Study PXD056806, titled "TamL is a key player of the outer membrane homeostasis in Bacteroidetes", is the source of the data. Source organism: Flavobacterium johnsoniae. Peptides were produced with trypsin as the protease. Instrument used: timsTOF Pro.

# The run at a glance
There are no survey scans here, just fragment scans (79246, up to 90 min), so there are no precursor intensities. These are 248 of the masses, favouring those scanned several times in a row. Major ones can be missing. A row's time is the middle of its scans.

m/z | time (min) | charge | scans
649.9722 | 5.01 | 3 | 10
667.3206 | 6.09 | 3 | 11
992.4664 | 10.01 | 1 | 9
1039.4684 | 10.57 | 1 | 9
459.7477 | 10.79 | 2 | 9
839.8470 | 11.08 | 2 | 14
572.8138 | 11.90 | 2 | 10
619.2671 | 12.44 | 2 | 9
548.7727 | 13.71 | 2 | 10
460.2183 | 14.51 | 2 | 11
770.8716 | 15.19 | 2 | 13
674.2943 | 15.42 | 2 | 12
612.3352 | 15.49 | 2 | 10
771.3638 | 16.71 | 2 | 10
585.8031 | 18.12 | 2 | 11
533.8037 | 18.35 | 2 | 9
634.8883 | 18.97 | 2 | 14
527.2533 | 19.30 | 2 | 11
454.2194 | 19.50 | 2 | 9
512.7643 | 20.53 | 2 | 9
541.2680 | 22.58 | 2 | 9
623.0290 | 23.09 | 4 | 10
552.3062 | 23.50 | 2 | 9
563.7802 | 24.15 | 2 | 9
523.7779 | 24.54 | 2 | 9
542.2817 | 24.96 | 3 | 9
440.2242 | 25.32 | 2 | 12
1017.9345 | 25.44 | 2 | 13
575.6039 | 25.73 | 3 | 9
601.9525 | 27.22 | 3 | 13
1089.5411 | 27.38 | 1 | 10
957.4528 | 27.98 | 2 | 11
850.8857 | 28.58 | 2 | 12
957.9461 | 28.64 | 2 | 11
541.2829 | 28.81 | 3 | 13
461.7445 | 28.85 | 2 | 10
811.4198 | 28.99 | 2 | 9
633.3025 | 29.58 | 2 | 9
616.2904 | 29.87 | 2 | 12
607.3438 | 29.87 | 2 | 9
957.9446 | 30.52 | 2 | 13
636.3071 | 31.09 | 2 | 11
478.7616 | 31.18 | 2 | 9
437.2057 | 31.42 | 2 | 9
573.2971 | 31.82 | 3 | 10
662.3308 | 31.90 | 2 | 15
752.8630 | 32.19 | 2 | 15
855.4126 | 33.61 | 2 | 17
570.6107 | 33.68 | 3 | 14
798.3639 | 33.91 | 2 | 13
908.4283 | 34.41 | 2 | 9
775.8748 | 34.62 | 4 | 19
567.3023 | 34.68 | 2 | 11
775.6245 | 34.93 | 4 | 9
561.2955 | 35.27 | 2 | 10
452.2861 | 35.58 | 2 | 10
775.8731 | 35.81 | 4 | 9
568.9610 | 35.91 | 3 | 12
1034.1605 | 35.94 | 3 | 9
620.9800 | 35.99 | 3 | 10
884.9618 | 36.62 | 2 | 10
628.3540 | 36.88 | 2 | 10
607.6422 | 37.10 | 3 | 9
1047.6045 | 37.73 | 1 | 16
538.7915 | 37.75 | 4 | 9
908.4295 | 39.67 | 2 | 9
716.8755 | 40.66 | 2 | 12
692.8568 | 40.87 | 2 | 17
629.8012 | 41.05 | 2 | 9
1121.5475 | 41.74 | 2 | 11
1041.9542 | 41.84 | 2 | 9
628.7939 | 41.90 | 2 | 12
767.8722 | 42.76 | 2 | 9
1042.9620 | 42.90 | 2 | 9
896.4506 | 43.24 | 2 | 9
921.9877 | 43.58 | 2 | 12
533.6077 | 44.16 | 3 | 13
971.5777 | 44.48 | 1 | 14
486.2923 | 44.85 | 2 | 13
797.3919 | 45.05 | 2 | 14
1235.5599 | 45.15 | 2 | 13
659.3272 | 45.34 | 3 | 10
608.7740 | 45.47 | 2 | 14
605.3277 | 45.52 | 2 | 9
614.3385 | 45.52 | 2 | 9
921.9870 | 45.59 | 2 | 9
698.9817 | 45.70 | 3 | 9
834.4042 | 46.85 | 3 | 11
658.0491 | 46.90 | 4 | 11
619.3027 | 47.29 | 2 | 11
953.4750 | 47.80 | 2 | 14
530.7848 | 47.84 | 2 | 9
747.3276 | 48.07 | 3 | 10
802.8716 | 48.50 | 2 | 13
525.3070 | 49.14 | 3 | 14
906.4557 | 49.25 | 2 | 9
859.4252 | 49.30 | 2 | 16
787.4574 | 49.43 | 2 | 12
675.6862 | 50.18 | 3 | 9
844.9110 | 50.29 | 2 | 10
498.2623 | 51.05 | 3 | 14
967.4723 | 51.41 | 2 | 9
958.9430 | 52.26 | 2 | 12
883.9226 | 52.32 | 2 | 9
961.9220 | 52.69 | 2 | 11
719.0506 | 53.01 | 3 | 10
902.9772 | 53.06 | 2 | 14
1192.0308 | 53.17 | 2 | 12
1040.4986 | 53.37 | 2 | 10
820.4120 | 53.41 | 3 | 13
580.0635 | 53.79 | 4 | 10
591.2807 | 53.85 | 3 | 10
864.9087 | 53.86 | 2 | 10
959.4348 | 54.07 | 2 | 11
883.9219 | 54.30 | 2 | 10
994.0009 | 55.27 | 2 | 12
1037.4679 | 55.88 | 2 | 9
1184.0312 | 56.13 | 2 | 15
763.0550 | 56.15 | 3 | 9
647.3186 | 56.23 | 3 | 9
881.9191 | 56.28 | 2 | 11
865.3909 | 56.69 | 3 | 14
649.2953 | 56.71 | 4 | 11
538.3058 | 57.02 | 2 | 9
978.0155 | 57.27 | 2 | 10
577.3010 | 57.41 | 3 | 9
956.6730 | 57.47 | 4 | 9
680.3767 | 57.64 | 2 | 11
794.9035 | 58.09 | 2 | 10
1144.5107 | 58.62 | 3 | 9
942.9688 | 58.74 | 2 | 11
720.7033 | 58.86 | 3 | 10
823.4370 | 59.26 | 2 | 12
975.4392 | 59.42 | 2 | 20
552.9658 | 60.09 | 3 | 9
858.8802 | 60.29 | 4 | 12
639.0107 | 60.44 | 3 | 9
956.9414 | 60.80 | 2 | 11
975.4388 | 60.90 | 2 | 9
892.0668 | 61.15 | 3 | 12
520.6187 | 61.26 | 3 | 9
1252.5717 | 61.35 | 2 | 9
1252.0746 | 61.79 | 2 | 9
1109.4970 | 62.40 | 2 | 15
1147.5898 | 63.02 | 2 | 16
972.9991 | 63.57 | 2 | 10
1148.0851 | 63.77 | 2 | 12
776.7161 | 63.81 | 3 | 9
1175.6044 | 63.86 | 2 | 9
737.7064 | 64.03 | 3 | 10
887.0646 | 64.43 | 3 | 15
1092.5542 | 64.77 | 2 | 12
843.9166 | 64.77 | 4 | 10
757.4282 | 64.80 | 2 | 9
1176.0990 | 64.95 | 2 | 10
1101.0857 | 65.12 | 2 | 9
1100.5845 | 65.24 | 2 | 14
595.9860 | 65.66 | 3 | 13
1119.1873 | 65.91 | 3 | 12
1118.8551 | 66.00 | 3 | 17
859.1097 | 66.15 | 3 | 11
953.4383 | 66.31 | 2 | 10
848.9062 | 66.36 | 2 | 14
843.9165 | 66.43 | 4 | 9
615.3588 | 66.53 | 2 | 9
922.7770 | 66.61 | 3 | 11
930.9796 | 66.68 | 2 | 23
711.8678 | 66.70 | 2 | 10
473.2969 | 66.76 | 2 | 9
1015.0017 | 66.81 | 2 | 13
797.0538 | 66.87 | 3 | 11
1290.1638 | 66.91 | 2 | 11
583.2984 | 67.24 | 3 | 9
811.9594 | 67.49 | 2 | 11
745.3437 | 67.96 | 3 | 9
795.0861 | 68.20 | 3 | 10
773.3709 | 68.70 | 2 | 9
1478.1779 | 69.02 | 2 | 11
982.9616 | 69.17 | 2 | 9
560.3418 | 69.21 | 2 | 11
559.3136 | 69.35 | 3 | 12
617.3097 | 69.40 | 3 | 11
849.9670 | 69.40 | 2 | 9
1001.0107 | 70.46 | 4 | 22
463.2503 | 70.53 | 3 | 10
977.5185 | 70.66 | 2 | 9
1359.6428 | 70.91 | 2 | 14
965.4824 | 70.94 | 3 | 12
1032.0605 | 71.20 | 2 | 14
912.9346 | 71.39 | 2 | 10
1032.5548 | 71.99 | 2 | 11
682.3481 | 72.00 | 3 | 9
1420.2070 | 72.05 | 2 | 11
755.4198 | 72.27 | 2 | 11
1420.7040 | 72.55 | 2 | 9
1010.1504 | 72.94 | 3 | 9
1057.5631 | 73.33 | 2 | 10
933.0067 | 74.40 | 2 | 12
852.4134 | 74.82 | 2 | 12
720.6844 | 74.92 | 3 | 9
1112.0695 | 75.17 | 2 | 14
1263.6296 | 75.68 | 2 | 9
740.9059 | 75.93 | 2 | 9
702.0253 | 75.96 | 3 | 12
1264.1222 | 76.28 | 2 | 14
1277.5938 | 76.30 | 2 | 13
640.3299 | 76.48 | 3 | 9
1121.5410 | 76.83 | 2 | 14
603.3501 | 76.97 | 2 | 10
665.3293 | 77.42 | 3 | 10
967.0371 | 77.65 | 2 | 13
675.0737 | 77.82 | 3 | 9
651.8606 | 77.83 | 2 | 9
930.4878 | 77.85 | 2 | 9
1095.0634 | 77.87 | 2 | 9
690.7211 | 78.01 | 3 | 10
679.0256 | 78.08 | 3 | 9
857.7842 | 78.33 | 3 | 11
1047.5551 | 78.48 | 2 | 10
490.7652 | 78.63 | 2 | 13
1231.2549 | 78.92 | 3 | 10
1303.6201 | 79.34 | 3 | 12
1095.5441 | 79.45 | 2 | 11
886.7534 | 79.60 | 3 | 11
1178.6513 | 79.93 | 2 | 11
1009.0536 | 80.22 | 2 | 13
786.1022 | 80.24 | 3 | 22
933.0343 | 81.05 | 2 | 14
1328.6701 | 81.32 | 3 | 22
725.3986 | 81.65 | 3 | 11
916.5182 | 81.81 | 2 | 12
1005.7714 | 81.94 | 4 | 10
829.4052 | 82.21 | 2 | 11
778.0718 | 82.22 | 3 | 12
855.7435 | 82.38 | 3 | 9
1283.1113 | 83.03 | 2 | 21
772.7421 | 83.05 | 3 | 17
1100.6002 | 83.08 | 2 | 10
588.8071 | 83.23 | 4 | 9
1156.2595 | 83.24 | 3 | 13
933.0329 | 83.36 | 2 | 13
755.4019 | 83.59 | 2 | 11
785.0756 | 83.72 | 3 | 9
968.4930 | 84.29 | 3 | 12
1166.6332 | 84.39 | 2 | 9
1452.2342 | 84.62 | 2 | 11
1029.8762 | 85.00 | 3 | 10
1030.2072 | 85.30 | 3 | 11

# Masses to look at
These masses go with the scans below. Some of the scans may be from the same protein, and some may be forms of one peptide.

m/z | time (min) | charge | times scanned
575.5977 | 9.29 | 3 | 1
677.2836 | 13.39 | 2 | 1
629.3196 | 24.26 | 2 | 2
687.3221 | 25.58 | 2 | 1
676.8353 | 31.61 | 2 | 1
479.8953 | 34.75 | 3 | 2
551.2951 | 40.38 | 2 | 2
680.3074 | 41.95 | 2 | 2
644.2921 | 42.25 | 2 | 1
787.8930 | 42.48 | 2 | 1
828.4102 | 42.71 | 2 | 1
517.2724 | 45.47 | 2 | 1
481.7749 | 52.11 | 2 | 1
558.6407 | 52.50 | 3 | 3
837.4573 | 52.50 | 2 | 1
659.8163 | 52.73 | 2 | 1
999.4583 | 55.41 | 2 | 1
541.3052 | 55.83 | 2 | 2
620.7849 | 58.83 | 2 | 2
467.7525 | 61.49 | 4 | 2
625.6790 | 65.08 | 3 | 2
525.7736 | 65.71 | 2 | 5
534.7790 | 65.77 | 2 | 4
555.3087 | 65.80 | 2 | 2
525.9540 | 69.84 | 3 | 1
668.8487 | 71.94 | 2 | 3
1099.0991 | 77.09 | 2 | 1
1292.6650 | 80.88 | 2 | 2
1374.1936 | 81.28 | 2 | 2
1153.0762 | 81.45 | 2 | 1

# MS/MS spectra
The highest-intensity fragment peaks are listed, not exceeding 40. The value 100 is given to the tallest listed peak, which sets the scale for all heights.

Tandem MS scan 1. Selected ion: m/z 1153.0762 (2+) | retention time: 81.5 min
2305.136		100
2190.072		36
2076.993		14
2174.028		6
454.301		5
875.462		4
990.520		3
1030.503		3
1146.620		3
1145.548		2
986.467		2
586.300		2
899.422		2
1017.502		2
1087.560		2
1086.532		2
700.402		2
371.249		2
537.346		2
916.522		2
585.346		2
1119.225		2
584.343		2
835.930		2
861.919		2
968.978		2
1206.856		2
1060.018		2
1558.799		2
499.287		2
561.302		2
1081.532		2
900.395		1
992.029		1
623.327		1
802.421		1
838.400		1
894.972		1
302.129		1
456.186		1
Putative IDs:
  AEGGWLGEVSTEVSGFKDLNLP (low, 60%)
From: PKD domain containing protein (Fjoh_1873, A5FIR6), if the peptide is right
Assignments: b9 899.422; b10 986.467; y9 990.520; b20-NH3²⁺ 1030.503; b21-H2O²⁺ 1086.532; b20 2076.993; b21 2190.072; prec 2305.136

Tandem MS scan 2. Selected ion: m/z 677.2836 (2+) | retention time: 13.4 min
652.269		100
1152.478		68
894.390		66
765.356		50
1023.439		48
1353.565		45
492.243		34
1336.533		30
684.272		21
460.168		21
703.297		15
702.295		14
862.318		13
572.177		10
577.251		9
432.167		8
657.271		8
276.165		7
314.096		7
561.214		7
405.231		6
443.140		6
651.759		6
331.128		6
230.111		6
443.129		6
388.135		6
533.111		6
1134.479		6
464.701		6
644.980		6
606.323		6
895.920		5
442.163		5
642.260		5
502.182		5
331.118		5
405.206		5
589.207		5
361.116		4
Putative IDs:
  SNEEELC[Carbamidomethyl]SETR (high, 99%)
From: Nucleotide-diphospho-sugar transferase (Fjoh_2514, A5FGX6)
Assignments: y2 276.165; b3-NH3 314.096; b3 331.128; internal EEE 388.135; y3 405.206; a4 432.167; b4-H2O 442.163; b4-NH3 443.140; b4 460.168; y4 492.243; a5 561.214; b5-NH3 572.177; b5 589.207; y5 652.269; b6-H2O 684.272; b6 702.295; y6 765.356; b7 862.318; y7 894.390; y8 1023.439; y9-H2O 1134.479; y9 1152.478

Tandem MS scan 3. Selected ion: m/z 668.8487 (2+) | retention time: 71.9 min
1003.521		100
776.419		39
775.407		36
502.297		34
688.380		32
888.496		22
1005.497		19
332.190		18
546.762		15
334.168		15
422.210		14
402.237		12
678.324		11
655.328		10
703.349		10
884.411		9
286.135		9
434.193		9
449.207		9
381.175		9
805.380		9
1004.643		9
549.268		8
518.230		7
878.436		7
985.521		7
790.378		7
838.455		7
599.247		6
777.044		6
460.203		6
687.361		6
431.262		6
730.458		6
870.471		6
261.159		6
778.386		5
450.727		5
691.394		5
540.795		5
Putative IDs:
  GYIDISWAVNAK (high, 99%)
From: PKD domain containing protein (Fjoh_1873, A5FIR6)
Assignments: y3 332.190; y4 431.262; b4 449.207; y5 502.297; y6 688.380; y7 775.407; y8-H2O 870.471; y8 888.496; y9-H2O 985.521; y9 1003.521; b9 1005.497

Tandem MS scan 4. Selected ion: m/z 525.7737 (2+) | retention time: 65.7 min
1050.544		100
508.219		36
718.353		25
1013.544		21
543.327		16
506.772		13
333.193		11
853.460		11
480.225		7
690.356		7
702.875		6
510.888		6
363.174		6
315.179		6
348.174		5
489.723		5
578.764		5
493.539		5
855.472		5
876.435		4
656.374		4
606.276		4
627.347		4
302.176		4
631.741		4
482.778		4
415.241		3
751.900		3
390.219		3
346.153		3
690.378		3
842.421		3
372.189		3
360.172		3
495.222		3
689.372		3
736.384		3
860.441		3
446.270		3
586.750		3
Putative IDs:
  QS[Dehydrated]FYPLWK (fairly high, 90%)
From: PKD domain containing protein (Fjoh_1873, A5FIR6)
Assignments: y2-H2O 315.179; y2 333.193; y3 446.270; a4 480.225; b4 508.219; y4 543.327; y5-NH3 689.372; a6 690.356; b6 718.353; y6 853.460; prec 1050.544

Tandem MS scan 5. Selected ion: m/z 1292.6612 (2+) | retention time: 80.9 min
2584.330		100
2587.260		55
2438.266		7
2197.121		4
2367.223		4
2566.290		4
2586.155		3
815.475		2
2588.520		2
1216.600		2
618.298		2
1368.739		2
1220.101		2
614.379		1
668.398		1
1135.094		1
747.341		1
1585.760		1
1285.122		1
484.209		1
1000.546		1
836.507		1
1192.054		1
Putative IDs:
  LNNIKDNFDAAPEAASVEALIGLAQ (low, 60%)
From: Tetratricopeptide TPR_2 repeat protein (Fjoh_0213, A5FNH4), if the peptide is right
Assignments: y7-NH3 668.398; b11 1216.600; y14 1368.739; b21 2197.121; b23 2367.223; b24 2438.266; prec 2584.330

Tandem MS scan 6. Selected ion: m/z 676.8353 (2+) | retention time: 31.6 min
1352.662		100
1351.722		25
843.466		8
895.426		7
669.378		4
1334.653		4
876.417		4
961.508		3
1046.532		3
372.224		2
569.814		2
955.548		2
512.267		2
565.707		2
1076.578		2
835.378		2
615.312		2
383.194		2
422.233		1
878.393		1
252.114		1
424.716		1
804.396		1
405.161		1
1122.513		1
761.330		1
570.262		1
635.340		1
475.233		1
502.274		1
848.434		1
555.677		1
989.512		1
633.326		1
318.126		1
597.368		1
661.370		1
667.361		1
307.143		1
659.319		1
Putative IDs:
  TLFRDENLGC[Carbamidomethyl]K (fairly high, 90%)
From: Nucleotide-diphospho-sugar transferase (Fjoh_2514, A5FGX6)
Assignments: y2 307.143; b5 633.326; y7 835.378; b7 876.417; a8 961.508; b8 989.512; b9 1046.532; prec 1352.662

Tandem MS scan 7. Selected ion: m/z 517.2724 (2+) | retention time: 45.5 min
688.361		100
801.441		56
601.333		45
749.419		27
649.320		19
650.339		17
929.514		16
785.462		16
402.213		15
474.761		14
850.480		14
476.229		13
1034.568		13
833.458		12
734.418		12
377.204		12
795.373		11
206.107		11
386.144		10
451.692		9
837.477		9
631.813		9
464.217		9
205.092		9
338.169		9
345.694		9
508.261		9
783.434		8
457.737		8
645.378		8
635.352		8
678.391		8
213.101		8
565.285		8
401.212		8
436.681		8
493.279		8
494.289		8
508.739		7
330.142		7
Putative IDs:
  TMLSSIEPR (high, 99%)
From: Holliday junction branch migration complex subunit RuvA (ruvA, A0A1M6RDB3)
Assignments: y3 401.212; y8-H2O²⁺ 457.737; prec-H2O²⁺ 508.261; y5 601.333; y6 688.361; y7-H2O 783.434; y7 801.441

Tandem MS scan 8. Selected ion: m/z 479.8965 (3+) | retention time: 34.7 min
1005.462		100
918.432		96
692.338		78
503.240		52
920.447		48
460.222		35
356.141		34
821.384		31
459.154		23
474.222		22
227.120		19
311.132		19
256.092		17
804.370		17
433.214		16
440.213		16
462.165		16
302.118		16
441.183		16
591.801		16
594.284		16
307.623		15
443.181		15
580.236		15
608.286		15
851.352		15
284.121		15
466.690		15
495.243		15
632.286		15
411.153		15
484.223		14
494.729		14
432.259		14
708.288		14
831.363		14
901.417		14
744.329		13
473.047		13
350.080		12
Putative IDs:
  TMSISPEEMEKR (high, 99%)
From: KDO2-lipid IV(A) lauroyltransferase (SAMN05444388_11431, A0A1M5UKN0)
Assignments: b3-H2O 302.118; y3 432.259; b4 433.214; internal SPEE 443.181; prec-NH3³⁺ 474.222; y8-NH3²⁺ 494.729; y8²⁺ 503.240; y10-H2O²⁺ 594.284; b11²⁺ 632.286; y5 692.338; internal PEEMEK 744.329; y6 821.384; y7-NH3 901.417; y7 918.432; y8 1005.462

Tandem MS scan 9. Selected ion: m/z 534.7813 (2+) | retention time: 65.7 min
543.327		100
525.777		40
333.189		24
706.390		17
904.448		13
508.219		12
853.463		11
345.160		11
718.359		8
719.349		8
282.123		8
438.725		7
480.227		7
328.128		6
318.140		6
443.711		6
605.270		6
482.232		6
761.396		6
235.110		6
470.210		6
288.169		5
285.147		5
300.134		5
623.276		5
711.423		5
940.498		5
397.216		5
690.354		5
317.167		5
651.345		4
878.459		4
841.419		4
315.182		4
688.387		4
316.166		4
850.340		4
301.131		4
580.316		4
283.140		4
Against scan 4, the neutral mass is about 18.02 Da heavier. Shared peaks include scan 4's y2, y4 and y6.
Putative IDs:
  QSFYPLWK (high, 99%)
From: PKD domain containing protein (Fjoh_1873, A5FIR6)
Assignments: y2-H2O 315.182; y2-NH3 316.166; y2 333.189; b3-H2O 345.160; b4-H2O 508.219; prec-H2O²⁺ 525.777; y4 543.327; b5-H2O 605.270; b5 623.276; y5 706.390; b6-H2O 718.359; b6-NH3 719.349; y6 853.463; b7-H2O 904.448; y7 940.498

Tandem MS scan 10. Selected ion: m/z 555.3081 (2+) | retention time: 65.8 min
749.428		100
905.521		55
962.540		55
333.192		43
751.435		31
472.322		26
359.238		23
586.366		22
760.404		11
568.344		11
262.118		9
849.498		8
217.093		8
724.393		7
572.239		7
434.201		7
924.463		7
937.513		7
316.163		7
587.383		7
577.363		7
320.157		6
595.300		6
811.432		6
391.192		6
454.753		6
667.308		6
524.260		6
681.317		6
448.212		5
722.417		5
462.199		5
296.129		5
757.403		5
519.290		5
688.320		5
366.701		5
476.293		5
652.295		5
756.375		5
Putative IDs:
  FGGVYNILAR (high, 99%)
From: SusC-like TonB-dependent receptor (Fjoh_2894, A5FFV0)
Assignments: b3 262.118; internal GVY 320.157; y3 359.238; y6-NH3²⁺ 366.701; internal GVYN 434.201; y4 472.322; y5 586.366; y6 749.428; y8 905.521; y9 962.540

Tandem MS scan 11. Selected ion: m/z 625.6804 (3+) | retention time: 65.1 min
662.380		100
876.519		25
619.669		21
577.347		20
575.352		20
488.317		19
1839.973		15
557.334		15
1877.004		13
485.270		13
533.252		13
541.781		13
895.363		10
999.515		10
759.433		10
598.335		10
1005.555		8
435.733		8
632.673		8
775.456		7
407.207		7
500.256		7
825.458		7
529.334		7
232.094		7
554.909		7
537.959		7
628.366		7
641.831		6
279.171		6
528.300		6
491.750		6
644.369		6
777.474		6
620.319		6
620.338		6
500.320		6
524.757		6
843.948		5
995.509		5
Putative IDs:
  KVSIEANQETLSSILSR (high, 99%)
From: SusC-like TonB-dependent receptor (Fjoh_2894, A5FFV0)
Assignments: b5²⁺ 279.171; b8²⁺ 435.733; y4 488.317; b9-NH3²⁺ 491.750; b9²⁺ 500.256; a5 529.334; b10-H2O²⁺ 541.781; b5 557.334; y5 575.352; prec-H2O³⁺ 619.669; b6 628.366; b12-H2O²⁺ 641.831; y6-H2O 644.369; y6 662.380; y7 775.456; y8 876.519; b9 999.515; y9 1005.555

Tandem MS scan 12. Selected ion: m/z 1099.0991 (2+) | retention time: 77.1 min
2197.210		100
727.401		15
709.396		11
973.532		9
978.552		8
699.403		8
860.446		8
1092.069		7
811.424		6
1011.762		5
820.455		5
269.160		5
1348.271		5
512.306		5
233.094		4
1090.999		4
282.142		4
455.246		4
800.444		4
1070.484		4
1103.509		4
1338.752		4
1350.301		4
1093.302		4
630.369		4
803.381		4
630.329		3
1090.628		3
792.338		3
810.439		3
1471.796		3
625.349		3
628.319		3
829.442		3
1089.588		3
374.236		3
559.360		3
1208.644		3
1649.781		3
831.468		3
Putative IDs:
  EIGITNVTPTVVLTEAGQNLK (fairly high, 90%)
From: SusC-like TonB-dependent receptor (Fjoh_2894, A5FFV0)
Assignments: b3-H2O 282.142; y3 374.236; b6 628.319; y6 630.369; a7 699.403; b7-H2O 709.396; b7 727.401; b8-H2O 810.439; b8-NH3 811.424; y8 860.446; y9 973.532; prec 2197.210

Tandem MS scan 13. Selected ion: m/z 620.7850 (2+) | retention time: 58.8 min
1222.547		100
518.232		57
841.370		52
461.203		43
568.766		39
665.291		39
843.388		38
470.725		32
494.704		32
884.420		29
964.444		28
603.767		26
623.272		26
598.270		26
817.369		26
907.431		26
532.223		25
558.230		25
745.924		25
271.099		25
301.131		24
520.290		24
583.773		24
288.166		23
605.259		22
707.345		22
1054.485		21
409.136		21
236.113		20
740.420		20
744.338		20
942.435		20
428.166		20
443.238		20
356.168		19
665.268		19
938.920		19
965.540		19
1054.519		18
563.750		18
Putative IDs:
  WNVAEESFMK (fairly high, 90%)
From: SusC-like TonB-dependent receptor (Fjoh_2894, A5FFV0)
Assignments: b2 301.131; y8²⁺ 470.725; y7 841.370; y9 1054.485

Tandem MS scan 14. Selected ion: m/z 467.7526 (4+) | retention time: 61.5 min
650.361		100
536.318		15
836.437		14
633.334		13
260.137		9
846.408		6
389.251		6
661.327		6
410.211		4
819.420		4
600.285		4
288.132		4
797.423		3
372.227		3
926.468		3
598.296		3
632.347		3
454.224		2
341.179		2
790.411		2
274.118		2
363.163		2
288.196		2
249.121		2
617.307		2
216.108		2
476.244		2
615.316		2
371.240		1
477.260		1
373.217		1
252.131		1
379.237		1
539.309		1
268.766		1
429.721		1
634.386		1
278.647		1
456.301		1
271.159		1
Putative IDs:
  LKNVTLSWEFPKDYK (fairly high, 90%)
From: SusC-like TonB-dependent receptor (Fjoh_2894, A5FFV0)
Assignments: internal SW 274.118; b5-NH3 539.309; y9²⁺ 600.285; y5-H2O 632.347; y5-NH3 633.334; y5 650.361; y6 797.423; y7 926.468

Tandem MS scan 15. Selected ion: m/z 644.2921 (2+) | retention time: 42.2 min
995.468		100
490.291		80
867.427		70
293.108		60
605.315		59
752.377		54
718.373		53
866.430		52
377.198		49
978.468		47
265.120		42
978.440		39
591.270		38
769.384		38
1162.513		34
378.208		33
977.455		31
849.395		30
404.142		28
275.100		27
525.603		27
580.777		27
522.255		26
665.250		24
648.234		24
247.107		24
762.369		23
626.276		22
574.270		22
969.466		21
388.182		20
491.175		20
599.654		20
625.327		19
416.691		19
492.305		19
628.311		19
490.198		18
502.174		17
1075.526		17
Putative IDs:
  EYENFDITEK (high, 99%)
From: KDO2-lipid IV(A) lauroyltransferase (SAMN05444388_11431, A0A1M5UKN0)
Assignments: a2 265.120; b2-H2O 275.100; b2 293.108; y3 377.198; b3-H2O 404.142; y4 490.291; y5 605.315; b5-H2O 665.250; y6 752.377; y7-NH3 849.395; y7 866.430; y8-H2O 977.455; y8-NH3 978.440; y8 995.468

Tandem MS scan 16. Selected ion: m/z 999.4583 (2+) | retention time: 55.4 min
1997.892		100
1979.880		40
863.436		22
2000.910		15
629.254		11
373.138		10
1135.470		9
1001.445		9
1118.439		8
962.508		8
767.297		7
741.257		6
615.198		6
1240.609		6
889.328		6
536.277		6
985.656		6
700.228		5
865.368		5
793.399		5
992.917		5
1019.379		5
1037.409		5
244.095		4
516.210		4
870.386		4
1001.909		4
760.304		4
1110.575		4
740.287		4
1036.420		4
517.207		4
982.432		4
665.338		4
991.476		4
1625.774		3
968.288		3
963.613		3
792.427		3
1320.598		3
Putative IDs:
  QDEAANEMFVAQQNFQK (high, 99%)
From: Tetratricopeptide TPR_2 repeat protein (Fjoh_0213, A5FNH4)
Assignments: b2 244.095; b3 373.138; y4 536.277; b6 629.254; b7-H2O 740.287; b7-NH3 741.257; y7 863.436; b8 889.328; y8 962.508; b9-NH3 1019.379; b9 1036.420; b10-NH3 1118.439; b10 1135.470; y10 1240.609; y14 1625.774; prec 1997.892

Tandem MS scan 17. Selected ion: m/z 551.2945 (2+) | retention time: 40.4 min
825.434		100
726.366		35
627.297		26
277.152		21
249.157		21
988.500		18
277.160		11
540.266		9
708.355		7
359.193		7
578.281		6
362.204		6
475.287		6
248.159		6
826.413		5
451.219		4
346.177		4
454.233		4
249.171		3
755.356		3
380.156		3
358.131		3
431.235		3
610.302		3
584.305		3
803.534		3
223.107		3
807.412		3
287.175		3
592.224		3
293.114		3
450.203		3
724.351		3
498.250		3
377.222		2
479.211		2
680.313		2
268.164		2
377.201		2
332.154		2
Putative IDs:
  LYVVSYETK (high, 99%)
From: PKD domain containing protein (Fjoh_1873, A5FIR6)
Assignments: y2 248.159; a2 249.157; b2 277.152; internal YE 293.114; y3-H2O 359.193; internal YVV 362.204; y3 377.201; b4 475.287; internal VSYE 479.211; y4 540.266; y5 627.297; y6-H2O 708.355; y6 726.366; y7-H2O 807.412; y7 825.434; y8 988.500

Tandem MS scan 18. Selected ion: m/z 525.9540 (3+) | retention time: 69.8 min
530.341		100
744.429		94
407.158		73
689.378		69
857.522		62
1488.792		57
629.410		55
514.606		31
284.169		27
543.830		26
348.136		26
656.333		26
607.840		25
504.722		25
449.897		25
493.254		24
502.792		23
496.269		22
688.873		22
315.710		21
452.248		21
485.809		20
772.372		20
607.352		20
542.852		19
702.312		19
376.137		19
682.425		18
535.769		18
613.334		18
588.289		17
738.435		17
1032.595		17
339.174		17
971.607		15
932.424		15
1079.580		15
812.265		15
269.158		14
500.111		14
Putative IDs:
  AQYENLLDVLNKR (high, 99%)
From: PKD domain containing protein (Fjoh_1873, A5FIR6)
Assignments: internal YEN 407.158; y8²⁺ 485.809; y4 530.341; y10²⁺ 607.352; y5 629.410; y11²⁺ 688.873; b6-NH3 702.312; y6 744.429; y7 857.522

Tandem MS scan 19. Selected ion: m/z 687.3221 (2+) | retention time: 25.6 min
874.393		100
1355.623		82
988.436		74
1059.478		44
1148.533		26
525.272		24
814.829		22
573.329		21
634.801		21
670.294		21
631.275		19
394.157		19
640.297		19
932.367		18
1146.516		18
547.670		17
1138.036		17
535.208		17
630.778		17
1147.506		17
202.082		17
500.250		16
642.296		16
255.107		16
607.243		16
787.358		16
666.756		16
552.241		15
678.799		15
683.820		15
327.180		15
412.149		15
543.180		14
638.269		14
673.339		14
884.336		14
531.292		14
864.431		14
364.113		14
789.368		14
Putative IDs:
  INSANSFDYNTK (high, 99%)
From: histidine kinase (BKM63_15260, A0A1J7BQS4)
Assignments: b5 500.250; y4 525.272; y11²⁺ 630.778; y11²⁺ iso1 631.275; y5 640.297; prec-NH3²⁺ 678.799; y6 787.358; y7 874.393; y8 988.436; y9 1059.478; y10 1146.516

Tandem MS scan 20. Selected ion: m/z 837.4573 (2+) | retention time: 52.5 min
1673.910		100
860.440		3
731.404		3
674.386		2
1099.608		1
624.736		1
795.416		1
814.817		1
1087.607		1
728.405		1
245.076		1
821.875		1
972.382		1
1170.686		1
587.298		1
Putative IDs:
  ISGSELKVEGVVDVSR (fairly high, 90%)
From: SusC-like TonB-dependent receptor (Fjoh_2894, A5FFV0)
Assignments: b6 587.298; y6 674.386; y14-H2O²⁺ 728.405; y7 731.404; y8 860.440; y10 1087.607; b11 1099.608; prec 1673.910

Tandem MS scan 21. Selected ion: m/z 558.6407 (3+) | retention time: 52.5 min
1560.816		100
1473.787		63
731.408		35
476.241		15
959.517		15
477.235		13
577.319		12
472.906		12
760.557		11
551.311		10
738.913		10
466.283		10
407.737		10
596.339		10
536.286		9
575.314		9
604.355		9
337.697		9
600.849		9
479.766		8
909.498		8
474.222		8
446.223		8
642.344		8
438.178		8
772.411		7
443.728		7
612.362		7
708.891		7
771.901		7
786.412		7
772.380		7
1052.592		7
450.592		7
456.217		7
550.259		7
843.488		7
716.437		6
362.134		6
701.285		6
Putative IDs:
  ISGSELKVEGVVDVSR (high, 99%)
From: SusC-like TonB-dependent receptor (Fjoh_2894, A5FFV0)
Assignments: y6²⁺ 337.697; b8²⁺ 407.737; a5 446.223; b5-H2O 456.217; b5 474.222; y4 476.241; y5 575.314; y11²⁺ 600.849; y13²⁺ 708.891; y7 731.408; y15-H2O²⁺ 771.901; y15-NH3²⁺ 772.411; y9 959.517; y14 1473.787; y15 1560.816

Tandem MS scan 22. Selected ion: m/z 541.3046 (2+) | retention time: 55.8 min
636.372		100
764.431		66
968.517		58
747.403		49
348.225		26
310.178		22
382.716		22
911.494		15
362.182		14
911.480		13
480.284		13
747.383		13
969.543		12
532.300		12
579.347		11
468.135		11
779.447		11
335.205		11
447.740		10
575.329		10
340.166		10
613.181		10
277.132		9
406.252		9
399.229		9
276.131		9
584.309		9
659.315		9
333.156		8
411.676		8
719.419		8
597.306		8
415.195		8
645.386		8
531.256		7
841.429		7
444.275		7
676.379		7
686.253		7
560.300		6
Putative IDs:
  LGFQGVAVYK (high, 99%)
From: KDO2-lipid IV(A) lauroyltransferase (SAMN05444388_11431, A0A1M5UKN0)
Assignments: y2 310.178; internal GFQ 333.156; y7²⁺ 382.716; y8-NH3²⁺ 447.740; y4 480.284; prec-H2O²⁺ 532.300; y5 579.347; b6-H2O 584.309; y6 636.372; y7-NH3 747.403; y7 764.431; y8 911.494; y9 968.517

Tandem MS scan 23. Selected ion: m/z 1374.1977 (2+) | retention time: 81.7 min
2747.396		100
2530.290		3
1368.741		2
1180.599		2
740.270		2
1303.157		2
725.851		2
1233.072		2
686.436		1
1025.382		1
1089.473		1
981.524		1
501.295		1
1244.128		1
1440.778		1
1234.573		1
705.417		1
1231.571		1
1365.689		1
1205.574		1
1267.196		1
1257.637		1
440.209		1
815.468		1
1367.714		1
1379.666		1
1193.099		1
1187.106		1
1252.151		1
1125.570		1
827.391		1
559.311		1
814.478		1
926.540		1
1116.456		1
Putative IDs:
  YLNNIKDNFDAAPEAASVEALIGLAQ (low, 60%)
From: Tetratricopeptide TPR_2 repeat protein (Fjoh_0213, A5FNH4), if the peptide is right
Assignments: y8 814.478; b22²⁺ 1180.599; prec-NH3²⁺ 1365.689; y14 1368.741; b12 1379.666; b24 2530.290; prec 2747.396

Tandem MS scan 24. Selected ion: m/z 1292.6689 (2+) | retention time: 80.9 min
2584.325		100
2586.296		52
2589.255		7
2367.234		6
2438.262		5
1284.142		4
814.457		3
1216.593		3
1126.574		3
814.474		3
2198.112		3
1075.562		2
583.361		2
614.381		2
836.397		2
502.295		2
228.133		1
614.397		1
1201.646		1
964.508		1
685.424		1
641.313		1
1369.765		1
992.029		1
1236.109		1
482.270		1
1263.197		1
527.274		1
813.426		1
Putative IDs:
  LNNIKDNFDAAPEAASVEALIGLAQ (fairly high, 90%)
From: Tetratricopeptide TPR_2 repeat protein (Fjoh_0213, A5FNH4)
Assignments: b2 228.133; b5 583.361; y6 614.381; y7 685.424; y8 814.474; b16²⁺ 836.397; b11 1216.593; y24²⁺ 1236.109; prec-NH3²⁺ 1284.142; b23 2367.234; b24 2438.262; prec 2584.325

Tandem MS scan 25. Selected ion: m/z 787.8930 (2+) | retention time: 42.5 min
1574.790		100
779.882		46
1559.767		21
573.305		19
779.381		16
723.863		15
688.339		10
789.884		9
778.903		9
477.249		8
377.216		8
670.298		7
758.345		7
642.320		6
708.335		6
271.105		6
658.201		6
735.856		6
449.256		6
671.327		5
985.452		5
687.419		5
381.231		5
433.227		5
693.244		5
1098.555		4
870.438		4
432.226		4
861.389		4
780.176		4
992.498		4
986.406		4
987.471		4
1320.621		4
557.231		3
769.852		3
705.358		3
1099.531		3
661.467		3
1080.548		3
Putative IDs:
  QKGYLDLSSSYTGR (fairly high, 90%)
From: SusC-like TonB-dependent receptor (Fjoh_2894, A5FFV0)
Assignments: b4 477.249; b5-NH3 573.305; b6-NH3 688.339; b6 705.358; y13²⁺ 723.863; prec-H2O²⁺ 778.903; prec-NH3²⁺ 779.381; y8 870.438; y9 985.452; b9 992.498; y10-H2O 1080.548; y10 1098.555; prec 1574.790

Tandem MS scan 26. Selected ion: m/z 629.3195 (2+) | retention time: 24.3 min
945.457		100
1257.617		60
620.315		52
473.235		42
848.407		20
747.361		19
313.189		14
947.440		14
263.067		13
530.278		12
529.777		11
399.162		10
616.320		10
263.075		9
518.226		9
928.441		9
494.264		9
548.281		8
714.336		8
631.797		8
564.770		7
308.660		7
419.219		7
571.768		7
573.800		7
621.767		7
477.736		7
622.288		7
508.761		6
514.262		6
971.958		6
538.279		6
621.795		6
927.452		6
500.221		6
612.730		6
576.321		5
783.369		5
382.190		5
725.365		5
Putative IDs:
  QAIPTMAQNQR (high, 99%)
From: KDO2-lipid IV(A) lauroyltransferase (SAMN05444388_11431, A0A1M5UKN0)
Assignments: y5²⁺ 308.660; b3 313.189; y8²⁺ 473.235; b5-NH3 494.264; y9²⁺ 529.777; y9²⁺ iso1 530.278; y5 616.320; prec-H2O²⁺ 620.315; y6 747.361; y7 848.407; y8-H2O 927.452; y8-NH3 928.441; y8 945.457

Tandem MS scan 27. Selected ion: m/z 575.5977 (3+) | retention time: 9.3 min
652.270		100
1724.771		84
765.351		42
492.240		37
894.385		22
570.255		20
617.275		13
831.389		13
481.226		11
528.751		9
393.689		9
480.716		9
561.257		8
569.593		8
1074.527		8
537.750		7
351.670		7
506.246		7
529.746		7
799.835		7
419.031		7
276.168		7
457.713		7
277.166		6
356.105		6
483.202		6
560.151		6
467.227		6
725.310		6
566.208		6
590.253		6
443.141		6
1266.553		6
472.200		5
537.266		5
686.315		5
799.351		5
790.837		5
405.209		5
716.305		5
Relative to scan 2, this peptide measures about 371.22 Da heavier. Shared peaks include that scan's y2, y3, y4, y5, y6 and y7. Moved by the same mass: scan 2's b4 to 831.389 (b7 here).
Putative IDs:
  KDKSNEEELC[Carbamidomethyl]SETR (high, 99%)
From: Nucleotide-diphospho-sugar transferase (Fjoh_2514, A5FGX6)
Assignments: y2 276.168; b6²⁺ 351.670; y3 405.209; b8-NH3²⁺ 472.200; b8²⁺ 480.716; y4 492.240; b9-NH3²⁺ 528.751; b9²⁺ 537.266; prec-H2O³⁺ 569.593; b10²⁺ 617.275; y5 652.270; b12-H2O²⁺ 716.305; b12²⁺ 725.310; y6 765.351; b7 831.389; y7 894.385; prec 1724.771

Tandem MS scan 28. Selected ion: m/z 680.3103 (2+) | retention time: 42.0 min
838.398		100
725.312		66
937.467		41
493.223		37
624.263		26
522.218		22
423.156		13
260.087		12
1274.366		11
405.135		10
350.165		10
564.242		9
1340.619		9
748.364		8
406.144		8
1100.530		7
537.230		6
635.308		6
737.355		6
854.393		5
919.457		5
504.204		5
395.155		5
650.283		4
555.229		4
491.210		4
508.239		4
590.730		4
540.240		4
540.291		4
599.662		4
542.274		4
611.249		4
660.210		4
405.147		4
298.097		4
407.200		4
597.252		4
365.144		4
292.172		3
Putative IDs:
  DGSYVITMSDGSK (high, 99%)
From: PKD domain containing protein (Fjoh_1873, A5FIR6)
Assignments: b3 260.087; a4 395.155; b4-H2O 405.135; b4 423.156; y5 493.223; b5-H2O 504.204; b5 522.218; y6 624.263; b6 635.308; y7 725.312; y8 838.398; y9-H2O 919.457; y9 937.467; y10 1100.530

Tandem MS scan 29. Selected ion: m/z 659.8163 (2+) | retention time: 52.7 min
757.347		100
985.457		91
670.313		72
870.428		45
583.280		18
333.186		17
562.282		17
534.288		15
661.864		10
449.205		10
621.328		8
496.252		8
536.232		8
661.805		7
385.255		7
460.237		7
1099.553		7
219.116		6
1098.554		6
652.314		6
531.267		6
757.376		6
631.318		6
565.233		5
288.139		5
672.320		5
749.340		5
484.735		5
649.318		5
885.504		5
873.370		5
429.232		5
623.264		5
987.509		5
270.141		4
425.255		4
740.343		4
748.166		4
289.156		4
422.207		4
Relative to scan 25, the neutral mass is about 256.15 Da lighter. Shared peaks include that scan's y8, y9 and y10. Moved by the same mass: that scan's b6 to 449.205 (b4 here).
Putative IDs:
  GYLDLSSSYTGR (high, 99%)
From: SusC-like TonB-dependent receptor (Fjoh_2894, A5FFV0)
Assignments: y3 333.186; internal LDLS 429.232; b4 449.205; y4 496.252; a5 534.288; b5 562.282; y5 583.280; y11²⁺ 631.318; b6 649.318; y6-H2O 652.314; y6 670.313; y7 757.347; y8 870.428; y9 985.457; y10 1098.554; y10 iso1 1099.553

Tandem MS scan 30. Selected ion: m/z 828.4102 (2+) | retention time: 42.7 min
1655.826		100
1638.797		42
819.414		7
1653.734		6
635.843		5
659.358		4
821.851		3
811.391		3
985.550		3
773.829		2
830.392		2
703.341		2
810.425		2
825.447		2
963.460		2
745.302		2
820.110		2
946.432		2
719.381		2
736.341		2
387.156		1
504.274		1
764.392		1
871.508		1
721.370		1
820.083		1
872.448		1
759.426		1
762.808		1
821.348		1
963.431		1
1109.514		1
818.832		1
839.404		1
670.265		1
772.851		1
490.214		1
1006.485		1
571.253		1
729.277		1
Putative IDs:
  QSGNHFNIVENQLR (fairly high, 90%)
From: Triosephosphate isomerase (tpiA, A5FE44)
Assignments: y5 659.358; y13²⁺ 764.392; prec-H2O²⁺ 819.414; y7 871.508; y8 985.550; b10-NH3 1109.514; prec 1655.826

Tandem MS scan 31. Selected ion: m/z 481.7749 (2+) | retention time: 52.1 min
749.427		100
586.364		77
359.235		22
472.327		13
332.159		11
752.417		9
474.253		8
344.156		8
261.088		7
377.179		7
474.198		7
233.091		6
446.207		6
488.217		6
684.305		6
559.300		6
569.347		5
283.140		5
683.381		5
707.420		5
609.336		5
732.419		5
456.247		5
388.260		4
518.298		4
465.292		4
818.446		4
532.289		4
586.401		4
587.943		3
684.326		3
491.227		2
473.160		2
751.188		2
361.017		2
Relative to scan 10, the neutral mass is about 147.07 Da lighter. Recurring here: scan 10's y3, y4, y5 and y6.
Putative IDs:
  GGVYNILAR (high, 99%)
From: SusC-like TonB-dependent receptor (Fjoh_2894, A5FFV0)
Assignments: y3 359.235; b4 377.179; y4 472.327; b5-NH3 474.198; b5 491.227; y5-NH3 569.347; y5 586.364; y6 749.427

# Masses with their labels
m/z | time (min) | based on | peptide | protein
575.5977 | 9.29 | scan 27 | KDKSNEEELC[Carbamidomethyl]SETR | Nucleotide-diphospho-sugar transferase (A5FGX6)
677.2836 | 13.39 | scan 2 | SNEEELC[Carbamidomethyl]SETR | Nucleotide-diphospho-sugar transferase (A5FGX6)
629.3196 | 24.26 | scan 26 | QAIPTMAQNQR | KDO2-lipid IV(A) lauroyltransferase (A0A1M5UKN0)
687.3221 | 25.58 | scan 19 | INSANSFDYNTK | histidine kinase (A0A1J7BQS4)
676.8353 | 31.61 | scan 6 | TLFRDENLGC[Carbamidomethyl]K | Nucleotide-diphospho-sugar transferase (A5FGX6)
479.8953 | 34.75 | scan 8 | TMSISPEEMEKR | KDO2-lipid IV(A) lauroyltransferase (A0A1M5UKN0)
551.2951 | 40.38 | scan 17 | LYVVSYETK | PKD domain containing protein (A5FIR6)
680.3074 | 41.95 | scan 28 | DGSYVITMSDGSK | PKD domain containing protein (A5FIR6)
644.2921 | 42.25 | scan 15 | EYENFDITEK | KDO2-lipid IV(A) lauroyltransferase (A0A1M5UKN0)
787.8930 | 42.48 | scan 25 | QKGYLDLSSSYTGR | SusC-like TonB-dependent receptor (A5FFV0)
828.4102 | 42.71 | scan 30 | QSGNHFNIVENQLR | tpiA
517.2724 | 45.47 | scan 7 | TMLSSIEPR | ruvA
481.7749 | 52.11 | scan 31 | GGVYNILAR | SusC-like TonB-dependent receptor (A5FFV0)
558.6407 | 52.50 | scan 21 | ISGSELKVEGVVDVSR | SusC-like TonB-dependent receptor (A5FFV0)
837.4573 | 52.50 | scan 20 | ISGSELKVEGVVDVSR | SusC-like TonB-dependent receptor (A5FFV0)
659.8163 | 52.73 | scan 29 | GYLDLSSSYTGR | SusC-like TonB-dependent receptor (A5FFV0)
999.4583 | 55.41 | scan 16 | QDEAANEMFVAQQNFQK | Tetratricopeptide TPR_2 repeat protein (A5FNH4)
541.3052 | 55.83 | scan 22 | LGFQGVAVYK | KDO2-lipid IV(A) lauroyltransferase (A0A1M5UKN0)
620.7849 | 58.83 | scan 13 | WNVAEESFMK | SusC-like TonB-dependent receptor (A5FFV0)
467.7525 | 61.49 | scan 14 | LKNVTLSWEFPKDYK | SusC-like TonB-dependent receptor (A5FFV0)
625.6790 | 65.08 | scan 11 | KVSIEANQETLSSILSR | SusC-like TonB-dependent receptor (A5FFV0)
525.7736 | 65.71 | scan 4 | QS[Dehydrated]FYPLWK | PKD domain containing protein (A5FIR6)
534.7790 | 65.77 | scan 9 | QSFYPLWK | PKD domain containing protein (A5FIR6)
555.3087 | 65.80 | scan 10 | FGGVYNILAR | SusC-like TonB-dependent receptor (A5FFV0)
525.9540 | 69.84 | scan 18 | AQYENLLDVLNKR | PKD domain containing protein (A5FIR6)
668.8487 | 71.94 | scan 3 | GYIDISWAVNAK | PKD domain containing protein (A5FIR6)
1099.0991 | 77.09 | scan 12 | EIGITNVTPTVVLTEAGQNLK | SusC-like TonB-dependent receptor (A5FFV0)
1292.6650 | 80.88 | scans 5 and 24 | LNNIKDNFDAAPEAASVEALIGLAQ | Tetratricopeptide TPR_2 repeat protein (A5FNH4)
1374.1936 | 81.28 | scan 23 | YLNNIKDNFDAAPEAASVEALIGLAQ (uncertain) | Tetratricopeptide TPR_2 repeat protein (A5FNH4), if the peptide is right
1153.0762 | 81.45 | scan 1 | AEGGWLGEVSTEVSGFKDLNLP (uncertain) | PKD domain containing protein (A5FIR6), if the peptide is right

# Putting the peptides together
- Scans 2, 6 and 27: 3 peptides of Nucleotide-diphospho-sugar transferase (Fjoh_2514, A5FGX6). These scans cover residues 45-58 and 72-82 of its 308 residues.
- Scans 3, 4, 9, 17, 18 and 28: 5 peptides of PKD domain containing protein (Fjoh_1873, A5FIR6). These scans cover residues 37-71, 415-422 and 467-478 of its 519 residues. Scan 1 may belong here too.
- Scans 8, 15, 22 and 26: 4 peptides of KDO2-lipid IV(A) lauroyltransferase (SAMN05444388_11431, A0A1M5UKN0). These scans cover residues 83-94, 133-142, 169-179 and 253-262 of its 290 residues.
- Scans 10, 11, 12, 13, 14, 20, 21, 25, 29 and 31: 9 peptides of SusC-like TonB-dependent receptor (Fjoh_2894, A5FFV0). These scans cover residues 83-99, 200-220, 243-258, 410-433, 831-840 and 1168-1182 of its 1237 residues.
- Scans 16 and 24: 2 peptides of Tetratricopeptide TPR_2 repeat protein (Fjoh_0213, A5FNH4). These scans cover residues 86-102 and 235-259 of its 259 residues. Scans 5 and 23 may belong here too.